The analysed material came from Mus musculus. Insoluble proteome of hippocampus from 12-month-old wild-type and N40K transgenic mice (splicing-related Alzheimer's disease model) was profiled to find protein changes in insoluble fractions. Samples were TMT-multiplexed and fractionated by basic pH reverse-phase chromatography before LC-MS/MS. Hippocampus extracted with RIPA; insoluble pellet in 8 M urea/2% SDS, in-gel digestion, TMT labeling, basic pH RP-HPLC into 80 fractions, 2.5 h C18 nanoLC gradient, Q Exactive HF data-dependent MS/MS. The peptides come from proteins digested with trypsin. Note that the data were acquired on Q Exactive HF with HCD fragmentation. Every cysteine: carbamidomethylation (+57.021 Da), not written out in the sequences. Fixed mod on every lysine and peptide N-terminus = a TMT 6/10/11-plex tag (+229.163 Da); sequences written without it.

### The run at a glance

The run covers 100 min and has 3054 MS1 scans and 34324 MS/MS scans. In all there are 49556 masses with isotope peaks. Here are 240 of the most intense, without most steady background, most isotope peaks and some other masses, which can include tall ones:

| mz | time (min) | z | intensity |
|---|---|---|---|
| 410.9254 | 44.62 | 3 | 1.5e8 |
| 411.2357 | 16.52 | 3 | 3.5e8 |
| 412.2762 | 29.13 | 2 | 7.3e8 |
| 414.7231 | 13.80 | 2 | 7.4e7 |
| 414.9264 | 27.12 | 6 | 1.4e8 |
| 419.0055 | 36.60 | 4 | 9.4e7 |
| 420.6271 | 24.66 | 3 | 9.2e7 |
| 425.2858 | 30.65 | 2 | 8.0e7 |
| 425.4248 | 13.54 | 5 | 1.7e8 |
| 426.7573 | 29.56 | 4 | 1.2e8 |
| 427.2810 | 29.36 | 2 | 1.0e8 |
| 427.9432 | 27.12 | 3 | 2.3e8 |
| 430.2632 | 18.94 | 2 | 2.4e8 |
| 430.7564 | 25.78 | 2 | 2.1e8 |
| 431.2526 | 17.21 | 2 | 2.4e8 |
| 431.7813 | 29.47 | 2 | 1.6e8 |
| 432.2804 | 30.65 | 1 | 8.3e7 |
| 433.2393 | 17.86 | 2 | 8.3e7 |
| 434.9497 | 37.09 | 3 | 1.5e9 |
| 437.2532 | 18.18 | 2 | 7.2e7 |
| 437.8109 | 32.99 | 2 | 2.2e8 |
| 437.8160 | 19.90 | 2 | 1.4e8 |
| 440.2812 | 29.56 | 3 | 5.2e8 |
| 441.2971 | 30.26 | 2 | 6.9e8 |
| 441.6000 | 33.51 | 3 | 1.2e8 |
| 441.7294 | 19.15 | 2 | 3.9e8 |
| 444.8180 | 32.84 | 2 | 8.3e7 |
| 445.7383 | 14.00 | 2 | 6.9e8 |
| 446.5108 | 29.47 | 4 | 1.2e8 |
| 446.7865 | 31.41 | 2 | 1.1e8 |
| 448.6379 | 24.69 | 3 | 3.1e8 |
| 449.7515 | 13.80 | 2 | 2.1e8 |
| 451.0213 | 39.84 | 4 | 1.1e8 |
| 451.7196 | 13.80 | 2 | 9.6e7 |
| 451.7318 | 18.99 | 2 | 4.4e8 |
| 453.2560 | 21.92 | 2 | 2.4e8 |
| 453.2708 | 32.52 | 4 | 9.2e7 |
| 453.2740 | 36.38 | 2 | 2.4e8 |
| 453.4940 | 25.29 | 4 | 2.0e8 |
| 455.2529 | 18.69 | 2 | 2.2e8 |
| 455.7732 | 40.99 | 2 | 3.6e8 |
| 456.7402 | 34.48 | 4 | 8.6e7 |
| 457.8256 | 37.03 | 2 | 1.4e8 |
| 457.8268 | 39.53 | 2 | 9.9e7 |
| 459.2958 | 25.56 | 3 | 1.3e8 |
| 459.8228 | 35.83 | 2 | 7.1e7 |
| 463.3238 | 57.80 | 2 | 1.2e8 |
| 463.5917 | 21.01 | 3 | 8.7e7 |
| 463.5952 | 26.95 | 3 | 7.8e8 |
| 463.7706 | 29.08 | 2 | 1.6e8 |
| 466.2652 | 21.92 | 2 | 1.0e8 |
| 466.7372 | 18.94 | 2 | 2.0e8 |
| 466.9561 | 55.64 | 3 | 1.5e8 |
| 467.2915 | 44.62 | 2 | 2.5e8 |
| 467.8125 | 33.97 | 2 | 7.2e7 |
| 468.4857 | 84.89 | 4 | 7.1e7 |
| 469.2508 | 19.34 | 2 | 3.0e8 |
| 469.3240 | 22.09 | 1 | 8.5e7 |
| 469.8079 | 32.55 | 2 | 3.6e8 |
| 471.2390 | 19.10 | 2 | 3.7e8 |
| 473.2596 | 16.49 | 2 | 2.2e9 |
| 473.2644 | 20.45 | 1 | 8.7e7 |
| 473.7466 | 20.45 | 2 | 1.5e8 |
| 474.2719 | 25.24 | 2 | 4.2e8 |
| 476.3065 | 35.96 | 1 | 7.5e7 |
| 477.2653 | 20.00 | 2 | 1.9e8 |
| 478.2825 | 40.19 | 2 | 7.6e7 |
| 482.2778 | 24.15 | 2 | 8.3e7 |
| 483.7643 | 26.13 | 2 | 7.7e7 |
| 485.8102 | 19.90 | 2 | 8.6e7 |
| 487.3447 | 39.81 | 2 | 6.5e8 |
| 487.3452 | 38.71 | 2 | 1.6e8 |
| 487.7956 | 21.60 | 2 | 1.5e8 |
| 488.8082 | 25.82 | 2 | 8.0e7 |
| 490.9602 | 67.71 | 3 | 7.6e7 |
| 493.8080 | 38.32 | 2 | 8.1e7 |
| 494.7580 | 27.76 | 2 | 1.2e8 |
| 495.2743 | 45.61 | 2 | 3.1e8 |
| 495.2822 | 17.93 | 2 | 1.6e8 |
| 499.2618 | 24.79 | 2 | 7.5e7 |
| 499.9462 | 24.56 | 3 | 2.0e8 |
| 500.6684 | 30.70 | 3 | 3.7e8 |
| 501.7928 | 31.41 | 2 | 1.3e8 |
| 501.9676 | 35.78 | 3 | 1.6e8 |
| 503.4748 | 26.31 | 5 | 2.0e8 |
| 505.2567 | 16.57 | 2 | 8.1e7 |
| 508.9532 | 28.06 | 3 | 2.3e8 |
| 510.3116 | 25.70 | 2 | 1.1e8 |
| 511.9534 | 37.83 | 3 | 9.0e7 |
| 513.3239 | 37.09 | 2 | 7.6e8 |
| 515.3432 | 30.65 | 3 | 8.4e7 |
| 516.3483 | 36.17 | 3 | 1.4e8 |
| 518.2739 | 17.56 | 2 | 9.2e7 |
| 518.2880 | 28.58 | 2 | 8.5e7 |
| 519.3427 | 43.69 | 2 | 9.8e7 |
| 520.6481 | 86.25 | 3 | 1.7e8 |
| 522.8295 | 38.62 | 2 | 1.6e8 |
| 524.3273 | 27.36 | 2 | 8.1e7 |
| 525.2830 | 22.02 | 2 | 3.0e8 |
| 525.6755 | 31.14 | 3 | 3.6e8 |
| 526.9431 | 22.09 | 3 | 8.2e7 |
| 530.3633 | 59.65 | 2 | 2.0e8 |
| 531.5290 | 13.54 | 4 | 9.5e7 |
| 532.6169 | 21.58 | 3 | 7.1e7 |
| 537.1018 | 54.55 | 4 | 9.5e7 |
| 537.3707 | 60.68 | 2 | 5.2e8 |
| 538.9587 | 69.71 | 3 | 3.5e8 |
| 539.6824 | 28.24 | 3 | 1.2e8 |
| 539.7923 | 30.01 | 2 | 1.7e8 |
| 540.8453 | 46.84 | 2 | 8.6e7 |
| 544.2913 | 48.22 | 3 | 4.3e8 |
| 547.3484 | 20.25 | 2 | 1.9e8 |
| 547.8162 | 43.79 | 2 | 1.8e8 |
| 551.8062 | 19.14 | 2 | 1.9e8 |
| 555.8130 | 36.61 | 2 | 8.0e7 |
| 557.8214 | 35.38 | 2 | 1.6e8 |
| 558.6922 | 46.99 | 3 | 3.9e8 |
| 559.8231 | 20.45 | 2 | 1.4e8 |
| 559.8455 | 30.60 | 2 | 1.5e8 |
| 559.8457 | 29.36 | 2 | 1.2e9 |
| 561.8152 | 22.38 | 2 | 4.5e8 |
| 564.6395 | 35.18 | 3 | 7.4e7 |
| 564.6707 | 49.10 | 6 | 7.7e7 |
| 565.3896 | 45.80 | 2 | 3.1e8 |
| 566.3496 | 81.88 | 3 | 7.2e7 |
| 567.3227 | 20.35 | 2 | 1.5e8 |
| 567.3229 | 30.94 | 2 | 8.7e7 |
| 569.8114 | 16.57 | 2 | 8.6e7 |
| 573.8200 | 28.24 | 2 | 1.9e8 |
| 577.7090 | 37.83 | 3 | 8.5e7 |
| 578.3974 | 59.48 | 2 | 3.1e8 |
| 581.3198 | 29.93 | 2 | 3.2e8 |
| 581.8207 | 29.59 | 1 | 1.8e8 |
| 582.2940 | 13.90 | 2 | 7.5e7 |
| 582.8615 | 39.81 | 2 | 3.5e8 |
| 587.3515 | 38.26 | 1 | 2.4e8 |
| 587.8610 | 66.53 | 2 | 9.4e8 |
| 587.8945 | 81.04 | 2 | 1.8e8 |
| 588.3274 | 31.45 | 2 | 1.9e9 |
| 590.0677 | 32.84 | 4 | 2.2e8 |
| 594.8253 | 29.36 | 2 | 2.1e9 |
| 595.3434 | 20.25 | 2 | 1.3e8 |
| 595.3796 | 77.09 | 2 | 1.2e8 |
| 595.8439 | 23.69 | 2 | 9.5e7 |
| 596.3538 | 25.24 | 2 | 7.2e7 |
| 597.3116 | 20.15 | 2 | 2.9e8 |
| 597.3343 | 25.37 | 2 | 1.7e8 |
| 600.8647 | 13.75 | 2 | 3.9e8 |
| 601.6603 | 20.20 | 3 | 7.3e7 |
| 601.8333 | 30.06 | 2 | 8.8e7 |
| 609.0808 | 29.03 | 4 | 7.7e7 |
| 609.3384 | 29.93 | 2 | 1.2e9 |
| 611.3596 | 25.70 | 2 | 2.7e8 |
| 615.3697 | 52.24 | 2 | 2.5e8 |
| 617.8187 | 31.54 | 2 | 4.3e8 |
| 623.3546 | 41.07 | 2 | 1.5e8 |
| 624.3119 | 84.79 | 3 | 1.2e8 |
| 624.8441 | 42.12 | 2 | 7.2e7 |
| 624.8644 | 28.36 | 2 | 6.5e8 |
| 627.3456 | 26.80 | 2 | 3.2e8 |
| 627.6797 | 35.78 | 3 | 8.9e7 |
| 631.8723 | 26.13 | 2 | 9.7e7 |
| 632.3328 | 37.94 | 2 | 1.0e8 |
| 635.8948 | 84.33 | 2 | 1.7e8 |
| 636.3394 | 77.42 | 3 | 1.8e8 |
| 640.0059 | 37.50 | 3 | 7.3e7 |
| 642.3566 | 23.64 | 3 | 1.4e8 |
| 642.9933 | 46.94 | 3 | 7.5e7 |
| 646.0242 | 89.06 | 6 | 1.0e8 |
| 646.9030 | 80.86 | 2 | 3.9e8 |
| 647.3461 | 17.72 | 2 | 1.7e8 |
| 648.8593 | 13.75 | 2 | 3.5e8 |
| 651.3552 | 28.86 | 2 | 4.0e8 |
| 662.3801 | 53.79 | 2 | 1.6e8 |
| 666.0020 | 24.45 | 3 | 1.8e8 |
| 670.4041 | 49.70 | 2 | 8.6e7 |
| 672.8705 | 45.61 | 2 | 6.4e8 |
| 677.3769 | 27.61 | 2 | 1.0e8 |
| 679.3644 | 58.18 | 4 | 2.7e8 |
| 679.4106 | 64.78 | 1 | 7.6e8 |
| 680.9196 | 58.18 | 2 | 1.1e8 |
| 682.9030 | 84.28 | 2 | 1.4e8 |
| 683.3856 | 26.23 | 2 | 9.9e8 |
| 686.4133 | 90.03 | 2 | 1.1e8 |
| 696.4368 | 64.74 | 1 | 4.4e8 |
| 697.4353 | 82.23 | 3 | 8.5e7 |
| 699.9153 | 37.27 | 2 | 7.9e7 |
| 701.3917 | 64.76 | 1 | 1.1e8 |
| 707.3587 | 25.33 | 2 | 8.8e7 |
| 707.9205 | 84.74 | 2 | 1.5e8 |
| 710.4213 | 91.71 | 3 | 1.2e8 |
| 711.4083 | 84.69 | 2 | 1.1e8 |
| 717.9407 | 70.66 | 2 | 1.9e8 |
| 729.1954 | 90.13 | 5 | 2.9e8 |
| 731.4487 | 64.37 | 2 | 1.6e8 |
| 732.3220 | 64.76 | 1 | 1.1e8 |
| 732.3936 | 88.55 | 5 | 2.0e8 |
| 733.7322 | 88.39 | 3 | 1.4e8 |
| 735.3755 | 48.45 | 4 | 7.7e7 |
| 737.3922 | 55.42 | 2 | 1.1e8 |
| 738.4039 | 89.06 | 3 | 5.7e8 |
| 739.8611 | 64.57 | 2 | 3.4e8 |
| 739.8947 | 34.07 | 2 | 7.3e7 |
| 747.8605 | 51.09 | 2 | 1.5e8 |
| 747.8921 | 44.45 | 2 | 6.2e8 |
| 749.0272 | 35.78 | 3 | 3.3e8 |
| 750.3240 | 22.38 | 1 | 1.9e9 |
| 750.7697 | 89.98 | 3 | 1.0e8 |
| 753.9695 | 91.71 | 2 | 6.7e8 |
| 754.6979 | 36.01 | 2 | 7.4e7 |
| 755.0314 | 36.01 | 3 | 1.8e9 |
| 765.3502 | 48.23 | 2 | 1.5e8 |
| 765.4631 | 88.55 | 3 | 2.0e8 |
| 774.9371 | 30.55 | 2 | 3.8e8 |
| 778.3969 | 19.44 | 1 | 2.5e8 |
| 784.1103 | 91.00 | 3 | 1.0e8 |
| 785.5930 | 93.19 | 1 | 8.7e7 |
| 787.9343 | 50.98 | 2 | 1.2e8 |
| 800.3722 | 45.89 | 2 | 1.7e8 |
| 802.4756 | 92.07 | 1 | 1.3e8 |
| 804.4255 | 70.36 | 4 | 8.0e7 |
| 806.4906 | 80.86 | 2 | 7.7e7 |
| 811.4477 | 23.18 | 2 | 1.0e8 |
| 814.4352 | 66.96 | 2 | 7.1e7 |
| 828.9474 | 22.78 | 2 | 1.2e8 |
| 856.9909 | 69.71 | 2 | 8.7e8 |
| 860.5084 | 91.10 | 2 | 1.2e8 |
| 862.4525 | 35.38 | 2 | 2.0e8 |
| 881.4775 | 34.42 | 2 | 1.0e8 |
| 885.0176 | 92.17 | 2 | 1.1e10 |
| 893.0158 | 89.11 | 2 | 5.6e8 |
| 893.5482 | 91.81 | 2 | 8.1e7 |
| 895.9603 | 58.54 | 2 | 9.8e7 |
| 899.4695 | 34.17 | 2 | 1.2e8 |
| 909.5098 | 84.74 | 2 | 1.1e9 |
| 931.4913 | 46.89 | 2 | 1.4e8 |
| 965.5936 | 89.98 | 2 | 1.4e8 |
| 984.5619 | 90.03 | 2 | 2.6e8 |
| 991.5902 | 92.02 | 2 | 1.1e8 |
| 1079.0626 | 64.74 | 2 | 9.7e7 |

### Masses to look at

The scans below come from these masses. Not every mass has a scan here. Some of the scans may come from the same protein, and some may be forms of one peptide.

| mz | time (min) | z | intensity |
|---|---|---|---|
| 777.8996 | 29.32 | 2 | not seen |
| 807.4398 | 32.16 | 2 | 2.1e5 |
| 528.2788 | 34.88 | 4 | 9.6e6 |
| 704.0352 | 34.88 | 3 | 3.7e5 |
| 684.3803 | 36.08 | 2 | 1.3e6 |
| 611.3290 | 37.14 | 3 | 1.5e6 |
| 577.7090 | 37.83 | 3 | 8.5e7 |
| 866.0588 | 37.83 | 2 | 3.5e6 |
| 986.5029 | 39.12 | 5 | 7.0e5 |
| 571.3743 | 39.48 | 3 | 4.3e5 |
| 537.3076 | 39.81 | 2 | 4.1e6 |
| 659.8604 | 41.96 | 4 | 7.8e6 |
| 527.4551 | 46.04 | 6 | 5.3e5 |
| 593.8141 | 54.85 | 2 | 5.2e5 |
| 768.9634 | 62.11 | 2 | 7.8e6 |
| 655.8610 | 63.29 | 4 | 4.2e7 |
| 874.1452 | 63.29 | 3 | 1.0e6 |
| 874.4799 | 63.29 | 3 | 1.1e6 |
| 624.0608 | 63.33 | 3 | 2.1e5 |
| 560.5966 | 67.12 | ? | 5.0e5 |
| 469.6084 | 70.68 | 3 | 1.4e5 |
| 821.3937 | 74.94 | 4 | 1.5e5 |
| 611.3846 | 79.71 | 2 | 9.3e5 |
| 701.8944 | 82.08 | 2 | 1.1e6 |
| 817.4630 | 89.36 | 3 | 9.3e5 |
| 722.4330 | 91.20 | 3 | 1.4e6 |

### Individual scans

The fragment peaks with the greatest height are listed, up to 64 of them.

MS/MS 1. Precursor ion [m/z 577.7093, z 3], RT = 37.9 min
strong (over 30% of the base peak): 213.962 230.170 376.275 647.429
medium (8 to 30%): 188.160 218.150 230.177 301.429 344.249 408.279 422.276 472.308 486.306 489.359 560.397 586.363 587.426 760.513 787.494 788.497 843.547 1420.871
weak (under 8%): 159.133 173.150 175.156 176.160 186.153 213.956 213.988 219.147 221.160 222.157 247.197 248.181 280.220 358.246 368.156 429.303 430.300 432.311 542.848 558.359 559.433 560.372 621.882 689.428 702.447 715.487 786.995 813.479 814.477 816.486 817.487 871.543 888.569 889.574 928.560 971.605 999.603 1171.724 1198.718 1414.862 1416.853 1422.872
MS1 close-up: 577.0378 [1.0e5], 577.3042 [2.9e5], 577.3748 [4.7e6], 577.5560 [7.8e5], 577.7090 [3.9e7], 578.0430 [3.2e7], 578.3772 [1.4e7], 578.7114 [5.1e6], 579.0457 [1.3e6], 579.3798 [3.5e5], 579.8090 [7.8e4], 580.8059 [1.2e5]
Top candidate: KQQQLSALK (confidence 99%)
Ions assigned: whole tag = 230.170 | b2++ = 358.246 | y1 = 376.275 | b3++ = 422.276 | b4++ = 486.306 | y2 = 489.359 | b5++ = 542.848 | a1 = 559.433 | y3 = 560.397 | b6++ = 586.363 | b1 = 587.426 | b7++ = 621.882 | y4 = 647.429 | b2 = 715.487 | y5 = 760.513 | b3 = 843.547 | y6-NH3 = 871.543 | y6 = 888.569 | y6 isotope = 889.574 | b4 = 971.605 | y7-NH3 = 999.603 | b6 = 1171.724

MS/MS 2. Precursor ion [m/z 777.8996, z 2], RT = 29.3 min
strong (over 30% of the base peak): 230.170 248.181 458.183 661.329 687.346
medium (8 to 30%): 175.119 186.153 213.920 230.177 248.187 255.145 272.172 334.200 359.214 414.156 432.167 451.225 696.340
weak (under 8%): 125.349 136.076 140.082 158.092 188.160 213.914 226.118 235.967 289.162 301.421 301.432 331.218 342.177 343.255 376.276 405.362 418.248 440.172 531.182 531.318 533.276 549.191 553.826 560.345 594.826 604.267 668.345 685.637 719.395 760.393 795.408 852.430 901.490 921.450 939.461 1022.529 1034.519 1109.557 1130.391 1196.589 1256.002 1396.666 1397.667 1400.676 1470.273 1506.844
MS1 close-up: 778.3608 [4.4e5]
Top candidate: ESSYVGSVGTSPR (confidence 99%)
Ions assigned: immonium Y = 136.076 | y1-NH3 = 158.092 | y1 = 175.119 | whole tag = 230.170 | y2-NH3 = 255.145 | y2 = 272.172 | a1 = 331.218 | y3-NH3 = 342.177 | b1 = 359.214 | a2 = 418.248 | b3 = 533.276 | a4 = 668.345 | b4 = 696.340 | y8 = 760.393 | b5 = 795.408 | b6 = 852.430 | b7-H2O = 921.450 | b7 = 939.461 | y10 = 1022.529 | y11 = 1109.557 | b10 = 1196.589

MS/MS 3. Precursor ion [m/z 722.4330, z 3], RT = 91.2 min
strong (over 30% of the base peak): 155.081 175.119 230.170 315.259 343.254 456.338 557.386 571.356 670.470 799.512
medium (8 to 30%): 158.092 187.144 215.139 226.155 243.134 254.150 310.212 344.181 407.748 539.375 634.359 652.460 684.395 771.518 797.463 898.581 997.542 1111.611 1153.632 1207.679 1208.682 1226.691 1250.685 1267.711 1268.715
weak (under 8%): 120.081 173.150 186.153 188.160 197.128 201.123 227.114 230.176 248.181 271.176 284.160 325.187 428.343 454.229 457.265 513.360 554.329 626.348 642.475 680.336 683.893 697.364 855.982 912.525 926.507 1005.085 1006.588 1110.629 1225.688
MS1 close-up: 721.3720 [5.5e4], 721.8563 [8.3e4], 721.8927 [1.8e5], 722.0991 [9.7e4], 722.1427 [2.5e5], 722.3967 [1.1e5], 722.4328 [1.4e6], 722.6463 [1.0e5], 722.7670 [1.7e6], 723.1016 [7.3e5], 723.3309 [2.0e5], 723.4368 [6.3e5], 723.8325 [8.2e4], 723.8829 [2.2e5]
Top candidate: LLTLEVPGVAESRPSVLR (confidence 99%)
Ions assigned: int. PG = 155.081 | y1-NH3 = 158.092 | y1 = 175.119 | int. LT-CO = 187.144 | int. VP = 197.128 | int. LT = 215.139 | whole tag = 230.170 | int. LE = 243.134 | int. VPG = 254.150 | y2-NH3 = 271.176 | int. PSV = 284.160 | a1 = 315.259 | int. PGVA = 325.187 | b1 = 343.254 | int. TLE = 344.181 | y7++ = 407.748 | a2 = 428.343 | int. PGVAE = 454.229 | b2 = 456.338 | int. LTLE = 457.265 | b3-H2O = 539.375 | y5-NH3 = 554.329 | b3 = 557.386 | y5 = 571.356 | y12++ = 634.359 | a4 = 642.475 | b4-H2O = 652.460 | b4 = 670.470 | y13++ = 683.893 | y13++ isotope = 684.395 | a5 = 771.518 | y7-NH3 = 797.463 | b5 = 799.512 | b6 = 898.581 | y8-NH3 = 926.507 | y9-NH3 = 997.542 | y11-NH3 = 1153.632 | y12-NH3 = 1250.685 | y12 = 1267.711 | y12 isotope = 1268.715

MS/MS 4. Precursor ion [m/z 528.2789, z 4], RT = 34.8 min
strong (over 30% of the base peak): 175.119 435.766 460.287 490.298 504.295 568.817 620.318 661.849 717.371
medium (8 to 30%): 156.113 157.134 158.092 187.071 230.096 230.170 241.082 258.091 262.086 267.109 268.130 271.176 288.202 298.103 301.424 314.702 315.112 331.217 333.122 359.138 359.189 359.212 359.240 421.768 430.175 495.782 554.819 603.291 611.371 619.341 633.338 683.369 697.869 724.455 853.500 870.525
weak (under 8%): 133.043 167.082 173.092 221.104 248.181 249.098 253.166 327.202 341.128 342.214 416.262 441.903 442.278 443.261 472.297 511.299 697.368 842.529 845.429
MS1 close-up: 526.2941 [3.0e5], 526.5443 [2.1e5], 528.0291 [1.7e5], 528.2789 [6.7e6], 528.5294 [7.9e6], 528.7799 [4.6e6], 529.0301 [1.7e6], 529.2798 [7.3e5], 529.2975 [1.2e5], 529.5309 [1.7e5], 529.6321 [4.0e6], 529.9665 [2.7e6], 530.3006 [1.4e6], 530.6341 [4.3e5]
Top candidate: EIRLEHEEGAPCTAIR (confidence 99%)
Ions assigned: immonium C(cam) = 133.043 | y1-NH3 = 158.092 | int. TA = 173.092 | y1 = 175.119 | int. EG = 187.071 | int. PC-CO = 230.096 | whole tag = 230.170 | int. EH-H2O = 249.098 | int. PC = 258.091 | int. CT = 262.086 | int. EH = 267.109 | y2-NH3 = 271.176 | y2 = 288.202 | b3++ = 314.702 | int. CTA-H2O = 315.112 | a1 = 331.217 | int. CTA = 333.122 | int. PCT-H2O = 341.128 | y3-NH3 = 342.214 | int. PCT = 359.138 | y6++ = 359.189 | b1 = 359.212 | y3 = 359.240 | int. APCT = 430.175 | b5++ = 435.766 | y4-H2O = 442.278 | y4-NH3 = 443.261 | y4 = 460.287 | b2 = 472.297 | b6-NH3++ = 495.782 | b6++ = 504.295 | b7++ = 568.817 | y5-NH3 = 603.291 | b3-NH3 = 611.371 | y5 = 620.318 | b8++ = 633.338 | b9++ = 661.849 | b10++ = 697.368 | y6 = 717.371 | b4-NH3 = 724.455 | a5 = 842.529 | y8 = 845.429 | b5-NH3 = 853.500 | b5 = 870.525

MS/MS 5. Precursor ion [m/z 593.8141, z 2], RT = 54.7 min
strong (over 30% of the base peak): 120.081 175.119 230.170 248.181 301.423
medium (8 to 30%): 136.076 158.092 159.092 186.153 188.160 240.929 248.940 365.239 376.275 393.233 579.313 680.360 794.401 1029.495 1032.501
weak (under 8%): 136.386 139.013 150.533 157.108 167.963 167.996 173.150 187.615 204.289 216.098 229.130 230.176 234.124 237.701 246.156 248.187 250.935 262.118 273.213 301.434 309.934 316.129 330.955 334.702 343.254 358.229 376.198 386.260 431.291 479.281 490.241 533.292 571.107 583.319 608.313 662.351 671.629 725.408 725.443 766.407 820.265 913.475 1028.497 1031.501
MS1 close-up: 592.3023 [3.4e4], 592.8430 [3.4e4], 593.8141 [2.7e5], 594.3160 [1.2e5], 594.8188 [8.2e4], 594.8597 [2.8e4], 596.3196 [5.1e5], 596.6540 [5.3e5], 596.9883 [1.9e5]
Top candidate: YWTNFAR (confidence 99%)
Ions assigned: immonium F = 120.081 | immonium Y = 136.076 | y1-H2O = 157.108 | y1-NH3 = 158.092 | immonium W = 159.092 | y1 = 175.119 | int. TN = 216.098 | y2-NH3 = 229.130 | whole tag = 230.170 | int. NF-CO = 234.124 | y2 = 246.156 | int. NF = 262.118 | a1 = 365.239 | y3-NH3 = 376.198 | b1 = 393.233 | y4-NH3 = 490.241 | b2 = 579.313 | y5 = 608.313 | b3-H2O = 662.351 | b3 = 680.360 | a4 = 766.407 | b4 = 794.401

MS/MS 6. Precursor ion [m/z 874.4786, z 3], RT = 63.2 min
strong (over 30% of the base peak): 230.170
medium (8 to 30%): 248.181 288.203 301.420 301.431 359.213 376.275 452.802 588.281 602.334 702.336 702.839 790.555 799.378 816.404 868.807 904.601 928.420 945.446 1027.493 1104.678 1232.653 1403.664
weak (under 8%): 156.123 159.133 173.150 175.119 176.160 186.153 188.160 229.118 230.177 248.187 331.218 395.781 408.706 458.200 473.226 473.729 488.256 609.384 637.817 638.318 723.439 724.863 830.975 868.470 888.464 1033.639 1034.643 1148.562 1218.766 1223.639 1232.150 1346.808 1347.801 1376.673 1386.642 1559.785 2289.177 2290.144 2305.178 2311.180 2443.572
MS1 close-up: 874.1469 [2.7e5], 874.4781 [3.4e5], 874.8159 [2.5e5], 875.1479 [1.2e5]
Top candidate: EERGDEVMVELAENGKK picked at isotope +1 (confidence 99%)
Ions assigned: int. EV = 229.118 | whole tag = 230.170 | a1 = 331.218 | b1 = 359.213 | y1 = 376.275 | y3++ = 395.781 | b5++ = 408.706 | y4++ = 452.802 | int. ERGD = 458.200 | b6++ = 473.226 | b6++ isotope = 473.729 | b2 = 488.256 | b8++ = 588.281 | y7++ = 609.384 | b9++ = 637.817 | b9++ isotope = 638.318 | b10++ = 702.336 | b10++ isotope = 702.839 | y9++ = 723.439 | y3 = 790.555 | b5-NH3 = 799.378 | b5 = 816.404 | precursor-NH3+++ = 868.470 | precursor-NH3+++ isotope = 868.807 | y4 = 904.601 | b6-NH3 = 928.420 | b6 = 945.446 | b7-NH3 = 1027.493 | y5 = 1033.639 | y5 isotope = 1034.643 | y6 = 1104.678 | y8 = 1346.808 | y8 isotope = 1347.801 | b10-NH3 = 1386.642 | b10 = 1403.664

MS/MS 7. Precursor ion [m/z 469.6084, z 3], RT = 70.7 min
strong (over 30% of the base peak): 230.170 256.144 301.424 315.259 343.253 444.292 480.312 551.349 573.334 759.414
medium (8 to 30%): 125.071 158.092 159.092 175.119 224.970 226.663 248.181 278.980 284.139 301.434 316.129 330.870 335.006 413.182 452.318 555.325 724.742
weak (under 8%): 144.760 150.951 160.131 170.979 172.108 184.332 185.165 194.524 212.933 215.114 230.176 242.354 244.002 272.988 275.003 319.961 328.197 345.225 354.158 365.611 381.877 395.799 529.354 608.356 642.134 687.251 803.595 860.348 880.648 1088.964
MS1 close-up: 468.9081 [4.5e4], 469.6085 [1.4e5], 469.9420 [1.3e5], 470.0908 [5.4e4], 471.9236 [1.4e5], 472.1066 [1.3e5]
Top candidate: LHAPWEVLGR (confidence 99%)
Ions assigned: y1-NH3 = 158.092 | immonium W = 159.092 | y1 = 175.119 | y2-NH3 = 215.114 | whole tag = 230.170 | int. PW-CO = 256.144 | int. PW = 284.139 | a1 = 315.259 | int. WE = 316.129 | y3-NH3 = 328.197 | b1 = 343.253 | y3 = 345.225 | int. PWE = 413.182 | y4 = 444.292 | a2 = 452.318 | b2 = 480.312 | b3 = 551.349 | y5-H2O = 555.325 | y5 = 573.334 | y6 = 759.414

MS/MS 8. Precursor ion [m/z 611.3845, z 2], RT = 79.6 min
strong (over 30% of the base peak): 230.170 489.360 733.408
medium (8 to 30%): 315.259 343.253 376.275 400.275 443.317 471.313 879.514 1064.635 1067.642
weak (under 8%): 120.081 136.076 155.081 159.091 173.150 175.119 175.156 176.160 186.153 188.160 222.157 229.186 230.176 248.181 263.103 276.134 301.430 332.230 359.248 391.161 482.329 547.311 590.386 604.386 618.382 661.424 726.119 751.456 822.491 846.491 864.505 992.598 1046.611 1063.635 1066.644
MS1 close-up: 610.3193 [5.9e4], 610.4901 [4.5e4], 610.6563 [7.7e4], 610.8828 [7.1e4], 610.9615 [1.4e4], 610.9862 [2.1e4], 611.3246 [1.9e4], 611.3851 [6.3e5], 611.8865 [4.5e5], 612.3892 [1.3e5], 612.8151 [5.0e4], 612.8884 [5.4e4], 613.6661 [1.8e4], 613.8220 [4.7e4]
Top candidate: LGAFDLK (confidence 50%); or IGAFDLK (confidence 50%)
The I/L forms fit the peaks equally well.
Ions assigned, taking the likeliest candidate: immonium F = 120.081 | whole tag = 230.170 | int. FD = 263.103 | int. GAF = 276.134 | a1 = 315.259 | b1 = 343.253 | y1-NH3 = 359.248 | y1 = 376.275 | int. GAFD = 391.161 | b2 = 400.275 | a3 = 443.317 | b3 = 471.313 | y2 = 489.360 | a4 = 590.386 | y3 = 604.386 | b4 = 618.382 | b5 = 733.408 | y4 = 751.456 | y5 = 822.491 | b6 = 846.491 | y6 = 879.514

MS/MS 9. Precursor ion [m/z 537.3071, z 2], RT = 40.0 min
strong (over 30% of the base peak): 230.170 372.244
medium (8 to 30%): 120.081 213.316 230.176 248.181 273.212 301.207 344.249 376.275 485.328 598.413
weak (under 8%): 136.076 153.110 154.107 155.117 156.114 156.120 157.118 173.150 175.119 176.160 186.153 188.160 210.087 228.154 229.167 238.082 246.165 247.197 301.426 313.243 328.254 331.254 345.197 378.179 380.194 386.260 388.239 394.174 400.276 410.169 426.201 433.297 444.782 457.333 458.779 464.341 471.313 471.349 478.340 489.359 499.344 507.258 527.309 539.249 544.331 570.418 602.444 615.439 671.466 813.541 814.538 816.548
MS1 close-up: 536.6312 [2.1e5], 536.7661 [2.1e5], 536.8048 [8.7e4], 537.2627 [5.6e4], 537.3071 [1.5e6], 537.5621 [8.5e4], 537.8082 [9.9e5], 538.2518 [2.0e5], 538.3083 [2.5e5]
Top candidate: unknown

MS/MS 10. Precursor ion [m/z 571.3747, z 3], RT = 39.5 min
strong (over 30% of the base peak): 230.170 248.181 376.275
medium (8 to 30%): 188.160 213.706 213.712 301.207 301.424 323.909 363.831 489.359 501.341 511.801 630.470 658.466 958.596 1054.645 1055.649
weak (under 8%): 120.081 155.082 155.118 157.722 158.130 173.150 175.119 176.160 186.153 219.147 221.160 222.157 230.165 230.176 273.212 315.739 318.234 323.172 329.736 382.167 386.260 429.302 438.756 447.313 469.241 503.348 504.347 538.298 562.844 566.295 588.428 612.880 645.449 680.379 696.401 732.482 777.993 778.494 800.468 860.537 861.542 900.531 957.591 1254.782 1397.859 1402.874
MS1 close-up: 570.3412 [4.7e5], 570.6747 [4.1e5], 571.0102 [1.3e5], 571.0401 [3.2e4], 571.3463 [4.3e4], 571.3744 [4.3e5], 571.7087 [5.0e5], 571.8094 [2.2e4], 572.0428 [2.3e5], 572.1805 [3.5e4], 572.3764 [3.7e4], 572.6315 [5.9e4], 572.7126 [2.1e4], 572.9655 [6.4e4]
Top candidate: AKPPGASGVLK (confidence 99%)
Ions assigned: whole tag = 230.170 | a1 = 273.212 | b1 = 301.207 | int. PPGA = 323.172 | b2++ = 329.736 | y1 = 376.275 | int. PGASGV = 469.241 | y2 = 489.359 | b8++ = 562.844 | y3 = 588.428 | a2 = 630.470 | y4 = 645.449 | b2 = 658.466 | y5 = 732.482 | y7 = 860.537 | y8 = 957.591 | y9 = 1054.645 | y9 isotope = 1055.649

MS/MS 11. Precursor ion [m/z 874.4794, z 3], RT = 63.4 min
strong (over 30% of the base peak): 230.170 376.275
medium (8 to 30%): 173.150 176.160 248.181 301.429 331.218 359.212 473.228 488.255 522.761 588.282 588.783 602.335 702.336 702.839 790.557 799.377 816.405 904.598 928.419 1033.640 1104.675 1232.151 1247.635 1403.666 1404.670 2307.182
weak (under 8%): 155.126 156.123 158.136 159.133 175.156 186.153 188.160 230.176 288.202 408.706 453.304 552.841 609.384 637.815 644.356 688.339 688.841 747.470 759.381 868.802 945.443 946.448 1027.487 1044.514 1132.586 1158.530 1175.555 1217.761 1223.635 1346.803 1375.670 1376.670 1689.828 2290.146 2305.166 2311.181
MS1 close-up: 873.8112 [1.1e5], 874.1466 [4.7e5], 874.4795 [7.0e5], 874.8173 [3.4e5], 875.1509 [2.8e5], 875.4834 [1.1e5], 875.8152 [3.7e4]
Top candidate: EERGDEVMVELAENGKK picked at isotope +1 (confidence 99%)
Ions assigned: whole tag = 230.170 | a1 = 331.218 | b1 = 359.212 | y1 = 376.275 | b5++ = 408.706 | b6++ = 473.228 | b2 = 488.255 | b7++ = 522.761 | y6++ = 552.841 | b8++ = 588.282 | b8++ isotope = 588.783 | y7++ = 609.384 | b9++ = 637.815 | b3 = 644.356 | b10++ = 702.336 | b10++ isotope = 702.839 | y3 = 790.557 | b5-NH3 = 799.377 | b5 = 816.405 | y4 = 904.598 | b6-NH3 = 928.419 | b6 = 945.443 | b6 isotope = 946.448 | b7-NH3 = 1027.487 | y5 = 1033.640 | b7 = 1044.514 | y6 = 1104.675 | b8-NH3 = 1158.530 | b8 = 1175.555 | y7 = 1217.761 | y8 = 1346.803 | a10 = 1375.670 | a10 isotope = 1376.670 | b10 = 1403.666 | b10 isotope = 1404.670

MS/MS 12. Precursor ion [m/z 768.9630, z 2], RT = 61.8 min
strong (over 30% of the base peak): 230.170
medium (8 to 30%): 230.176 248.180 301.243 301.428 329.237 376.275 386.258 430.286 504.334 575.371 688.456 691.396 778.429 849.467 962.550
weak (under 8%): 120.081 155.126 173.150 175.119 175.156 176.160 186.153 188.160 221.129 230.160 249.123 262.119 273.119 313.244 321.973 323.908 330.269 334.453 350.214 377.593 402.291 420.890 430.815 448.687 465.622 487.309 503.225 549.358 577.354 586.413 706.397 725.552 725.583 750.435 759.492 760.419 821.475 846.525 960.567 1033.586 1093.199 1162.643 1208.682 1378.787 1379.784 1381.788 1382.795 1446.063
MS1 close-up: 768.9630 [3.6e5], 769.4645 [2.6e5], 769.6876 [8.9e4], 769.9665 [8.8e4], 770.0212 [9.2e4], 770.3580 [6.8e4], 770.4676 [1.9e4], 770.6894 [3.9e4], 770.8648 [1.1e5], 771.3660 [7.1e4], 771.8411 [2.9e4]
Top candidate: VTFNSALAQK (confidence 99%)
Ions assigned: immonium F = 120.081 | int. TF-CO = 221.129 | whole tag = 230.170 | int. TF = 249.123 | int. FN = 262.119 | int. NSA = 273.119 | a1 = 301.243 | b1 = 329.237 | y1 = 376.275 | a2 = 402.291 | b2 = 430.286 | y2-NH3 = 487.309 | y2 = 504.334 | a3 = 549.358 | y3 = 575.371 | b3 = 577.354 | y4 = 688.456 | b4 = 691.396 | a5 = 750.435 | y5 = 759.492 | b5-H2O = 760.419 | b5 = 778.429 | a6 = 821.475 | y6 = 846.525 | b6 = 849.467 | y7 = 960.567 | b7 = 962.550 | b8 = 1033.586 | y9 = 1208.682

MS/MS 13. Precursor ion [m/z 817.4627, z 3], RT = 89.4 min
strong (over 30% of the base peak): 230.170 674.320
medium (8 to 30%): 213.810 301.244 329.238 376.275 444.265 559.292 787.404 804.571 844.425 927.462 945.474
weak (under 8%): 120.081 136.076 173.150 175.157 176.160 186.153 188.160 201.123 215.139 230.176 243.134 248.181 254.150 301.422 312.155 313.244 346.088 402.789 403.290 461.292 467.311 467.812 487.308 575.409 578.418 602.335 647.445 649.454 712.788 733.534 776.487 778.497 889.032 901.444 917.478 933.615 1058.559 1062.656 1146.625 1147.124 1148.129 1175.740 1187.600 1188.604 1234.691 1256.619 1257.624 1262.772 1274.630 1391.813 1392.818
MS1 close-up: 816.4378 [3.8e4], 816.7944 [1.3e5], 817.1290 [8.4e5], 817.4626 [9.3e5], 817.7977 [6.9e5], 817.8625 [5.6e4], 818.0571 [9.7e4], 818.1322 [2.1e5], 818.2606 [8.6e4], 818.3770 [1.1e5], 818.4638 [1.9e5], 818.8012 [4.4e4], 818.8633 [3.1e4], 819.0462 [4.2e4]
Top candidate: VDDDLGTIESLEEAKK picked at isotope +1 (confidence 99%)
Ions assigned: int. SL = 201.123 | int. TI = 215.139 | whole tag = 230.170 | int. IE = 243.134 | a1 = 301.244 | b1 = 329.238 | int. DDD = 346.088 | y1 = 376.275 | y3++ = 402.789 | y3++ isotope = 403.290 | b2 = 444.265 | y4++ = 467.311 | y4++ isotope = 467.812 | b3 = 559.292 | b4 = 674.320 | y2 = 733.534 | b5 = 787.404 | y3 = 804.571 | b6 = 844.425 | a7 = 917.478 | b7-H2O = 927.462 | y4 = 933.615 | b7 = 945.474 | b8 = 1058.559 | y5 = 1062.656 | y6 = 1175.740 | b9 = 1187.600 | b9 isotope = 1188.604 | b10-H2O = 1256.619 | b10-H2O isotope = 1257.624 | y7 = 1262.772 | b10 = 1274.630 | y8 = 1391.813 | y8 isotope = 1392.818

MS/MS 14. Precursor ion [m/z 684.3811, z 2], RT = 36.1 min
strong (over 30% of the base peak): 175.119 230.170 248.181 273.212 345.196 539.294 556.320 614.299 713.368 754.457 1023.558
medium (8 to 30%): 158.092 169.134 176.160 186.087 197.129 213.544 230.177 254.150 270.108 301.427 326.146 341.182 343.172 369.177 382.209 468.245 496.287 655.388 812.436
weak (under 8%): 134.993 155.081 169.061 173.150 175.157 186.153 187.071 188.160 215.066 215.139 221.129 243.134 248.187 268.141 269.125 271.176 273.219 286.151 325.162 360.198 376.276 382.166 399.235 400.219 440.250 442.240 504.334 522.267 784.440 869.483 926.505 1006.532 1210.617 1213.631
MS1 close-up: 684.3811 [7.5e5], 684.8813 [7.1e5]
Top candidate: DPGDVVPVGQR (confidence 99%)
Ions assigned: int. PG = 155.081 | y1-NH3 = 158.092 | int. VP-CO = 169.134 | y1 = 175.119 | int. GQ = 186.087 | int. VP = 197.129 | whole tag = 230.170 | int. PVG = 254.150 | int. PGD = 270.108 | y2-NH3 = 286.151 | y3-NH3 = 343.172 | b1 = 345.196 | y3 = 360.198 | int. PGDV = 369.177 | int. PVGQ = 382.209 | y4-NH3 = 442.240 | int. PGDVV = 468.245 | y5-NH3 = 539.294 | y5 = 556.320 | b4 = 614.299 | y6 = 655.388 | b5 = 713.368 | y7 = 754.457 | a6 = 784.440 | b6 = 812.436 | y8 = 869.483 | y9 = 926.505 | y10-NH3 = 1006.532 | y10 = 1023.558

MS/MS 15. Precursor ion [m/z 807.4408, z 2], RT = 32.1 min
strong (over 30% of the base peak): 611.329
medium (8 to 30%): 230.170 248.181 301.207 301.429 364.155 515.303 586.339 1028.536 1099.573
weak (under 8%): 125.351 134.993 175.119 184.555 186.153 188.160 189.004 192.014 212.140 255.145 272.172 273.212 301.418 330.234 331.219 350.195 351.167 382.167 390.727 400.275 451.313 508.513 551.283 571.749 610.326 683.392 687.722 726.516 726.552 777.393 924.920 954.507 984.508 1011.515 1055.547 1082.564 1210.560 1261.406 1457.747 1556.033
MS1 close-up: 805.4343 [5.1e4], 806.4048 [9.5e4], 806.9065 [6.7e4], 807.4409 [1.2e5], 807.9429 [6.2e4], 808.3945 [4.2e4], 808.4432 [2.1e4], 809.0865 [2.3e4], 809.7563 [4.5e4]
Top candidate: AVDAPPSSVTSTPR (confidence 99%)
Ions assigned: y1 = 175.119 | whole tag = 230.170 | y2-NH3 = 255.145 | y2 = 272.172 | a1 = 273.212 | b1 = 301.207 | b2 = 400.275 | b3 = 515.303 | b4 = 586.339 | b5 = 683.392 | b8 = 954.507 | y10-NH3 = 1011.515 | y10 = 1028.536 | y11 = 1099.573

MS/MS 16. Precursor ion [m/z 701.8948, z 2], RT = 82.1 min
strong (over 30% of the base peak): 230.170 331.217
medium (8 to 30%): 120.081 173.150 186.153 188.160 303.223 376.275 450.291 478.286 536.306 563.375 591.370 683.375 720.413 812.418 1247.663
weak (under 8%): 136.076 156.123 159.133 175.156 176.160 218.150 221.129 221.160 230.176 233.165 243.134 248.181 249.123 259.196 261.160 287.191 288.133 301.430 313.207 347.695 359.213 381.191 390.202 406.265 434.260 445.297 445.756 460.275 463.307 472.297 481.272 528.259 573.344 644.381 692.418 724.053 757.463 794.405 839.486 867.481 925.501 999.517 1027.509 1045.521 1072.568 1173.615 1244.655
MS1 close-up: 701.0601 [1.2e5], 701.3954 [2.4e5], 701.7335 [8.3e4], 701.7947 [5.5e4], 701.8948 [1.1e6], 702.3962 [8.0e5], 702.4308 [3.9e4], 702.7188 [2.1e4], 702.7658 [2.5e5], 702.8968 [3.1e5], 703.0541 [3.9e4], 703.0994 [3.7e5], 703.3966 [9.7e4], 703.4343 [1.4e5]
Top candidate: TFLEFCK (confidence 99%)
Ions assigned: immonium F = 120.081 | whole tag = 230.170 | int. FL-CO = 233.165 | int. LE = 243.134 | int. FL = 261.160 | a1 = 303.223 | b1 = 331.217 | y1 = 376.275 | int. FLE = 390.202 | a2 = 450.291 | b2-H2O = 460.275 | b2 = 478.286 | y2 = 536.306 | a3 = 563.375 | b3 = 591.370 | y3 = 683.375 | a4 = 692.418 | b4 = 720.413 | y4-H2O = 794.405 | y4 = 812.418 | a5 = 839.486 | b5 = 867.481 | y5 = 925.501 | a6 = 999.517 | b6 = 1027.509 | y6 = 1072.568

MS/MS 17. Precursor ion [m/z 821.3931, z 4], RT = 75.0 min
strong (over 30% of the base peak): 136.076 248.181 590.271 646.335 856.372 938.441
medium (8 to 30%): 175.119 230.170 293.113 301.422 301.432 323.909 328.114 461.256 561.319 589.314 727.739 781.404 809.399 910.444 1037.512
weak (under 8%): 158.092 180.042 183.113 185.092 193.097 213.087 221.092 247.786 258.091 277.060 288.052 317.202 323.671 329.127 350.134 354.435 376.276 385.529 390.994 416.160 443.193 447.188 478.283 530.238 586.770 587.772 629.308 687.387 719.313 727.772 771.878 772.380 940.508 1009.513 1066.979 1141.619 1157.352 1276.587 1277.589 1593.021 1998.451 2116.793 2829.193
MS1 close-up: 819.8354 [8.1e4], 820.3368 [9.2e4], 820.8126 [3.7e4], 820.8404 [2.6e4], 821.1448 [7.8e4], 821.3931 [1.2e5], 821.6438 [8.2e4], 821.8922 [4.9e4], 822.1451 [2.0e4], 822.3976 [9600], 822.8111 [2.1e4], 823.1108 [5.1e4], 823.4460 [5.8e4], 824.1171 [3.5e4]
Top candidate: SSGQGYEVIPDDFDAASLDHEPCASRAR picked at isotope +3 (confidence 90%)
Ions assigned: immonium Y = 136.076 | y1-NH3 = 158.092 | y1 = 175.119 | whole tag = 230.170 | b1 = 317.202 | int. PDD = 328.114 | int. PCA = 329.127 | int. GYE = 350.134 | int. PCAS = 416.160 | b3 = 461.256 | a4 = 561.319 | b4 = 589.314 | b5-NH3 = 629.308 | b5 = 646.335 | a6 = 781.404 | b6 = 809.399 | a7 = 910.444 | b7 = 938.441 | a8 = 1009.513 | b8 = 1037.512

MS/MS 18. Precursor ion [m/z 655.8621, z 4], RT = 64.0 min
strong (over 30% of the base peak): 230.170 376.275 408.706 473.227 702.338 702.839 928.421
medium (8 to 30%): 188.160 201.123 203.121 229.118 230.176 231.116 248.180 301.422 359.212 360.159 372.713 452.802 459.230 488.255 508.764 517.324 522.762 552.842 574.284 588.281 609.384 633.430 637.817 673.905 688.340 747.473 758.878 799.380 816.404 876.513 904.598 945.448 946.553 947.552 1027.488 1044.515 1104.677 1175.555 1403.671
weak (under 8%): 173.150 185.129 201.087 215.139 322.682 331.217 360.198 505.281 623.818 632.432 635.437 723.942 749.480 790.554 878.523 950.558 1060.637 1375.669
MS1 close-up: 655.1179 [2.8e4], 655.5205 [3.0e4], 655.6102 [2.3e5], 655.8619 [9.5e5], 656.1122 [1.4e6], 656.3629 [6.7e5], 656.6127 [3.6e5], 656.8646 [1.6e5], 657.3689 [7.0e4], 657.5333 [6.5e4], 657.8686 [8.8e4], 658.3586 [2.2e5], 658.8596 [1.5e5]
Top candidate: EERGDEVMVELAENGKK (confidence 99%)
Ions assigned: int. LA = 185.129 | int. AE = 201.087 | int. EV-CO = 201.123 | int. VM-CO = 203.121 | int. EV = 229.118 | whole tag = 230.170 | int. VM = 231.116 | b3++ = 322.682 | a1 = 331.217 | b1 = 359.212 | int. EVM = 360.159 | y1 = 376.275 | b5++ = 408.706 | y4++ = 452.802 | int. EVMV = 459.230 | b6++ = 473.227 | b2 = 488.255 | y5++ = 517.324 | b7++ = 522.762 | y6++ = 552.842 | b8++ = 588.281 | y7++ = 609.384 | b9++ = 637.817 | y8++ = 673.905 | b10++ = 702.338 | b10++ isotope = 702.839 | b11++ = 758.878 | y3 = 790.554 | b5-NH3 = 799.380 | b5 = 816.404 | y4 = 904.598 | b6-NH3 = 928.421 | b6 = 945.448 | b7-NH3 = 1027.488 | b7 = 1044.515 | y6 = 1104.677 | b8 = 1175.555 | a10 = 1375.669 | b10 = 1403.671

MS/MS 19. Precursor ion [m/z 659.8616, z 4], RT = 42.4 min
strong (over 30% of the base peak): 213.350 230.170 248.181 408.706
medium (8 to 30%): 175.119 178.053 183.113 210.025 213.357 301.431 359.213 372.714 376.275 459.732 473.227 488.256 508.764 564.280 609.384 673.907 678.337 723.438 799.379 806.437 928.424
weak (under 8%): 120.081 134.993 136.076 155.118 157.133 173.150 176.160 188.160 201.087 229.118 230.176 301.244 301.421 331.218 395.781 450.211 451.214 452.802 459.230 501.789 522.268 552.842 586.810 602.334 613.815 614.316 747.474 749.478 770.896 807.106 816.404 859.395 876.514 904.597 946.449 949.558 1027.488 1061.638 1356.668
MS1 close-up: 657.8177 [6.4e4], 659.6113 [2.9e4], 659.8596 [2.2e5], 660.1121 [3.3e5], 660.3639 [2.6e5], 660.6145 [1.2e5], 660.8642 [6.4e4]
Relative to scan 18, the neutral mass is about 16.00 Da heavier. Shared peaks include scan 18's b5++, b6++, y1, y4, y4++, y6++, y7++ and y8++.
Top candidate: EERGDEVM(ox)VELAENGKK (confidence 99%)
Ions assigned: whole tag = 230.170 | a1 = 331.218 | b1 = 359.213 | y1 = 376.275 | y3++ = 395.781 | b5++ = 408.706 | y4++ = 452.802 | b6++ = 473.227 | b2 = 488.256 | y6++ = 552.842 | y7++ = 609.384 | y8++ = 673.907 | y9++ = 723.438 | b5-NH3 = 799.379 | b5 = 816.404 | y4 = 904.597 | b6-NH3 = 928.424 | b7-NH3 = 1027.488

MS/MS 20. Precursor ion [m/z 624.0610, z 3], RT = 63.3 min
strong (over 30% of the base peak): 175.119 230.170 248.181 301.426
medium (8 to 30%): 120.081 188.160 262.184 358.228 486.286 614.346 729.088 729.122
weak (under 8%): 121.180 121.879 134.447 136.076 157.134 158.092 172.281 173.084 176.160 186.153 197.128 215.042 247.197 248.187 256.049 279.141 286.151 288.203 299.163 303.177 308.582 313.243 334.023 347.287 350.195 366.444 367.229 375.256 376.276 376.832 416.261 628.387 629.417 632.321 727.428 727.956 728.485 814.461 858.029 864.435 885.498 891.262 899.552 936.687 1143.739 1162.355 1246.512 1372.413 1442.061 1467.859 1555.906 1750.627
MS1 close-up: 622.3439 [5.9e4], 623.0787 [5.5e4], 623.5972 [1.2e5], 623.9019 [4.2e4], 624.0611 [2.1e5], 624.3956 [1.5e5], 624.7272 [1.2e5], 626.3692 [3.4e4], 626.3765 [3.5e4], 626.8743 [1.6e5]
Top candidate: QQQLSALKVLQR (confidence 99%)
Ions assigned: y1-NH3 = 158.092 | y1 = 175.119 | whole tag = 230.170 | y2-NH3 = 286.151 | y2 = 303.177 | b1 = 358.228 | y3 = 416.261 | b2 = 486.286 | b3 = 614.346 | int. SALK = 629.417 | b4 = 727.428 | b9++ = 727.956 | b5 = 814.461 | b6 = 885.498 | y8 = 1143.739

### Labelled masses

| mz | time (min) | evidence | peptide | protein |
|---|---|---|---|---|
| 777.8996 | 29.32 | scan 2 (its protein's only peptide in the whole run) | ESSYVGSVGTSPR | Frmpd3 (rests on one peptide) |
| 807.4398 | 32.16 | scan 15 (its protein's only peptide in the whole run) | AVDAPPSSVTSTPR | Clip3 (rests on one peptide) |
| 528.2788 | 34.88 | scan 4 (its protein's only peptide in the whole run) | EIRLEHEEGAPCTAIR | Cdk18 (or a close relative) (rests on one peptide) |
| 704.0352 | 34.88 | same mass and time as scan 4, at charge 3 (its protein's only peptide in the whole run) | EIRLEHEEGAPCTAIR | Cdk18 (or a close relative) (rests on one peptide) |
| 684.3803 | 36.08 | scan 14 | DPGDVVPVGQR | Itm2b |
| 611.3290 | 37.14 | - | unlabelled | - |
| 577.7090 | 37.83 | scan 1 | KQQQLSALK | Myh10 |
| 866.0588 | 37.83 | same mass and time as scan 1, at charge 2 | KQQQLSALK | Myh10 |
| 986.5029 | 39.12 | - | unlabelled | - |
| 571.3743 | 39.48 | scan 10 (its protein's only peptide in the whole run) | AKPPGASGVLK | Fam217b (rests on one peptide) |
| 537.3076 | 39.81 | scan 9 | unlabelled | - |
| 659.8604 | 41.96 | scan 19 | EERGDEVM(ox)VELAENGKK | Myh10 |
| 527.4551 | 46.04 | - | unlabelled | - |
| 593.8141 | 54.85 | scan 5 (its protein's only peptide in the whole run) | YWTNFAR | Ache (or a close relative) (rests on one peptide) |
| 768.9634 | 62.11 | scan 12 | VTFNSALAQK | Itm2b |
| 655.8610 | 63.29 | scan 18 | EERGDEVMVELAENGKK | Myh10 |
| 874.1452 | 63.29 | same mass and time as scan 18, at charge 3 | EERGDEVMVELAENGKK | Myh10 |
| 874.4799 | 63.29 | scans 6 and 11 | EERGDEVMVELAENGKK picked at isotope +1 | Myh10 |
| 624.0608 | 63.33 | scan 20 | QQQLSALKVLQR | Myh10 |
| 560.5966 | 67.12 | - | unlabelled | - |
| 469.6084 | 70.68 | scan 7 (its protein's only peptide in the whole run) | LHAPWEVLGR | Ano4 (rests on one peptide) |
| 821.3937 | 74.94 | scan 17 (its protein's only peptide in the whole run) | SSGQGYEVIPDDFDAASLDHEPCASRAR picked at isotope +3 | Frmpd3 (rests on one peptide) |
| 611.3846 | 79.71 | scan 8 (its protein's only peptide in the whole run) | LGAFDLK (I or L uncertain) | Lbr (or a close relative) (rests on one peptide) |
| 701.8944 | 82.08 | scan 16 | TFLEFCK | Mov10 |
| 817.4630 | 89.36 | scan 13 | VDDDLGTIESLEEAKK picked at isotope +1 | Myh10 |
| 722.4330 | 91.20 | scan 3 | LLTLEVPGVAESRPSVLR | Mov10 |

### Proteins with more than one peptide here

- Scans 1, 6, 11, 13, 18, 19 and 20: 4 peptides of Myosin-10 (Myh10, Q61879). These scans cover residues 52-68, 809-821 and 1380-1395 of its 1976 residues.
- Scans 2 and 17: 2 peptides of Frmpd3 (Frmpd3, A0A3G0YW97). These scans cover residues 502-514 and 571-598 of its 1777 residues.
- Scans 3 and 16: 2 peptides of Putative helicase MOV-10 (Mov10, P23249). These scans cover residues 377-394 and 934-940 of its 1004 residues.
- Scans 12 and 14: 2 peptides of Integral membrane protein 2B (Itm2b, O89051). These scans cover residues 4-13 and 40-50 of its 266 residues.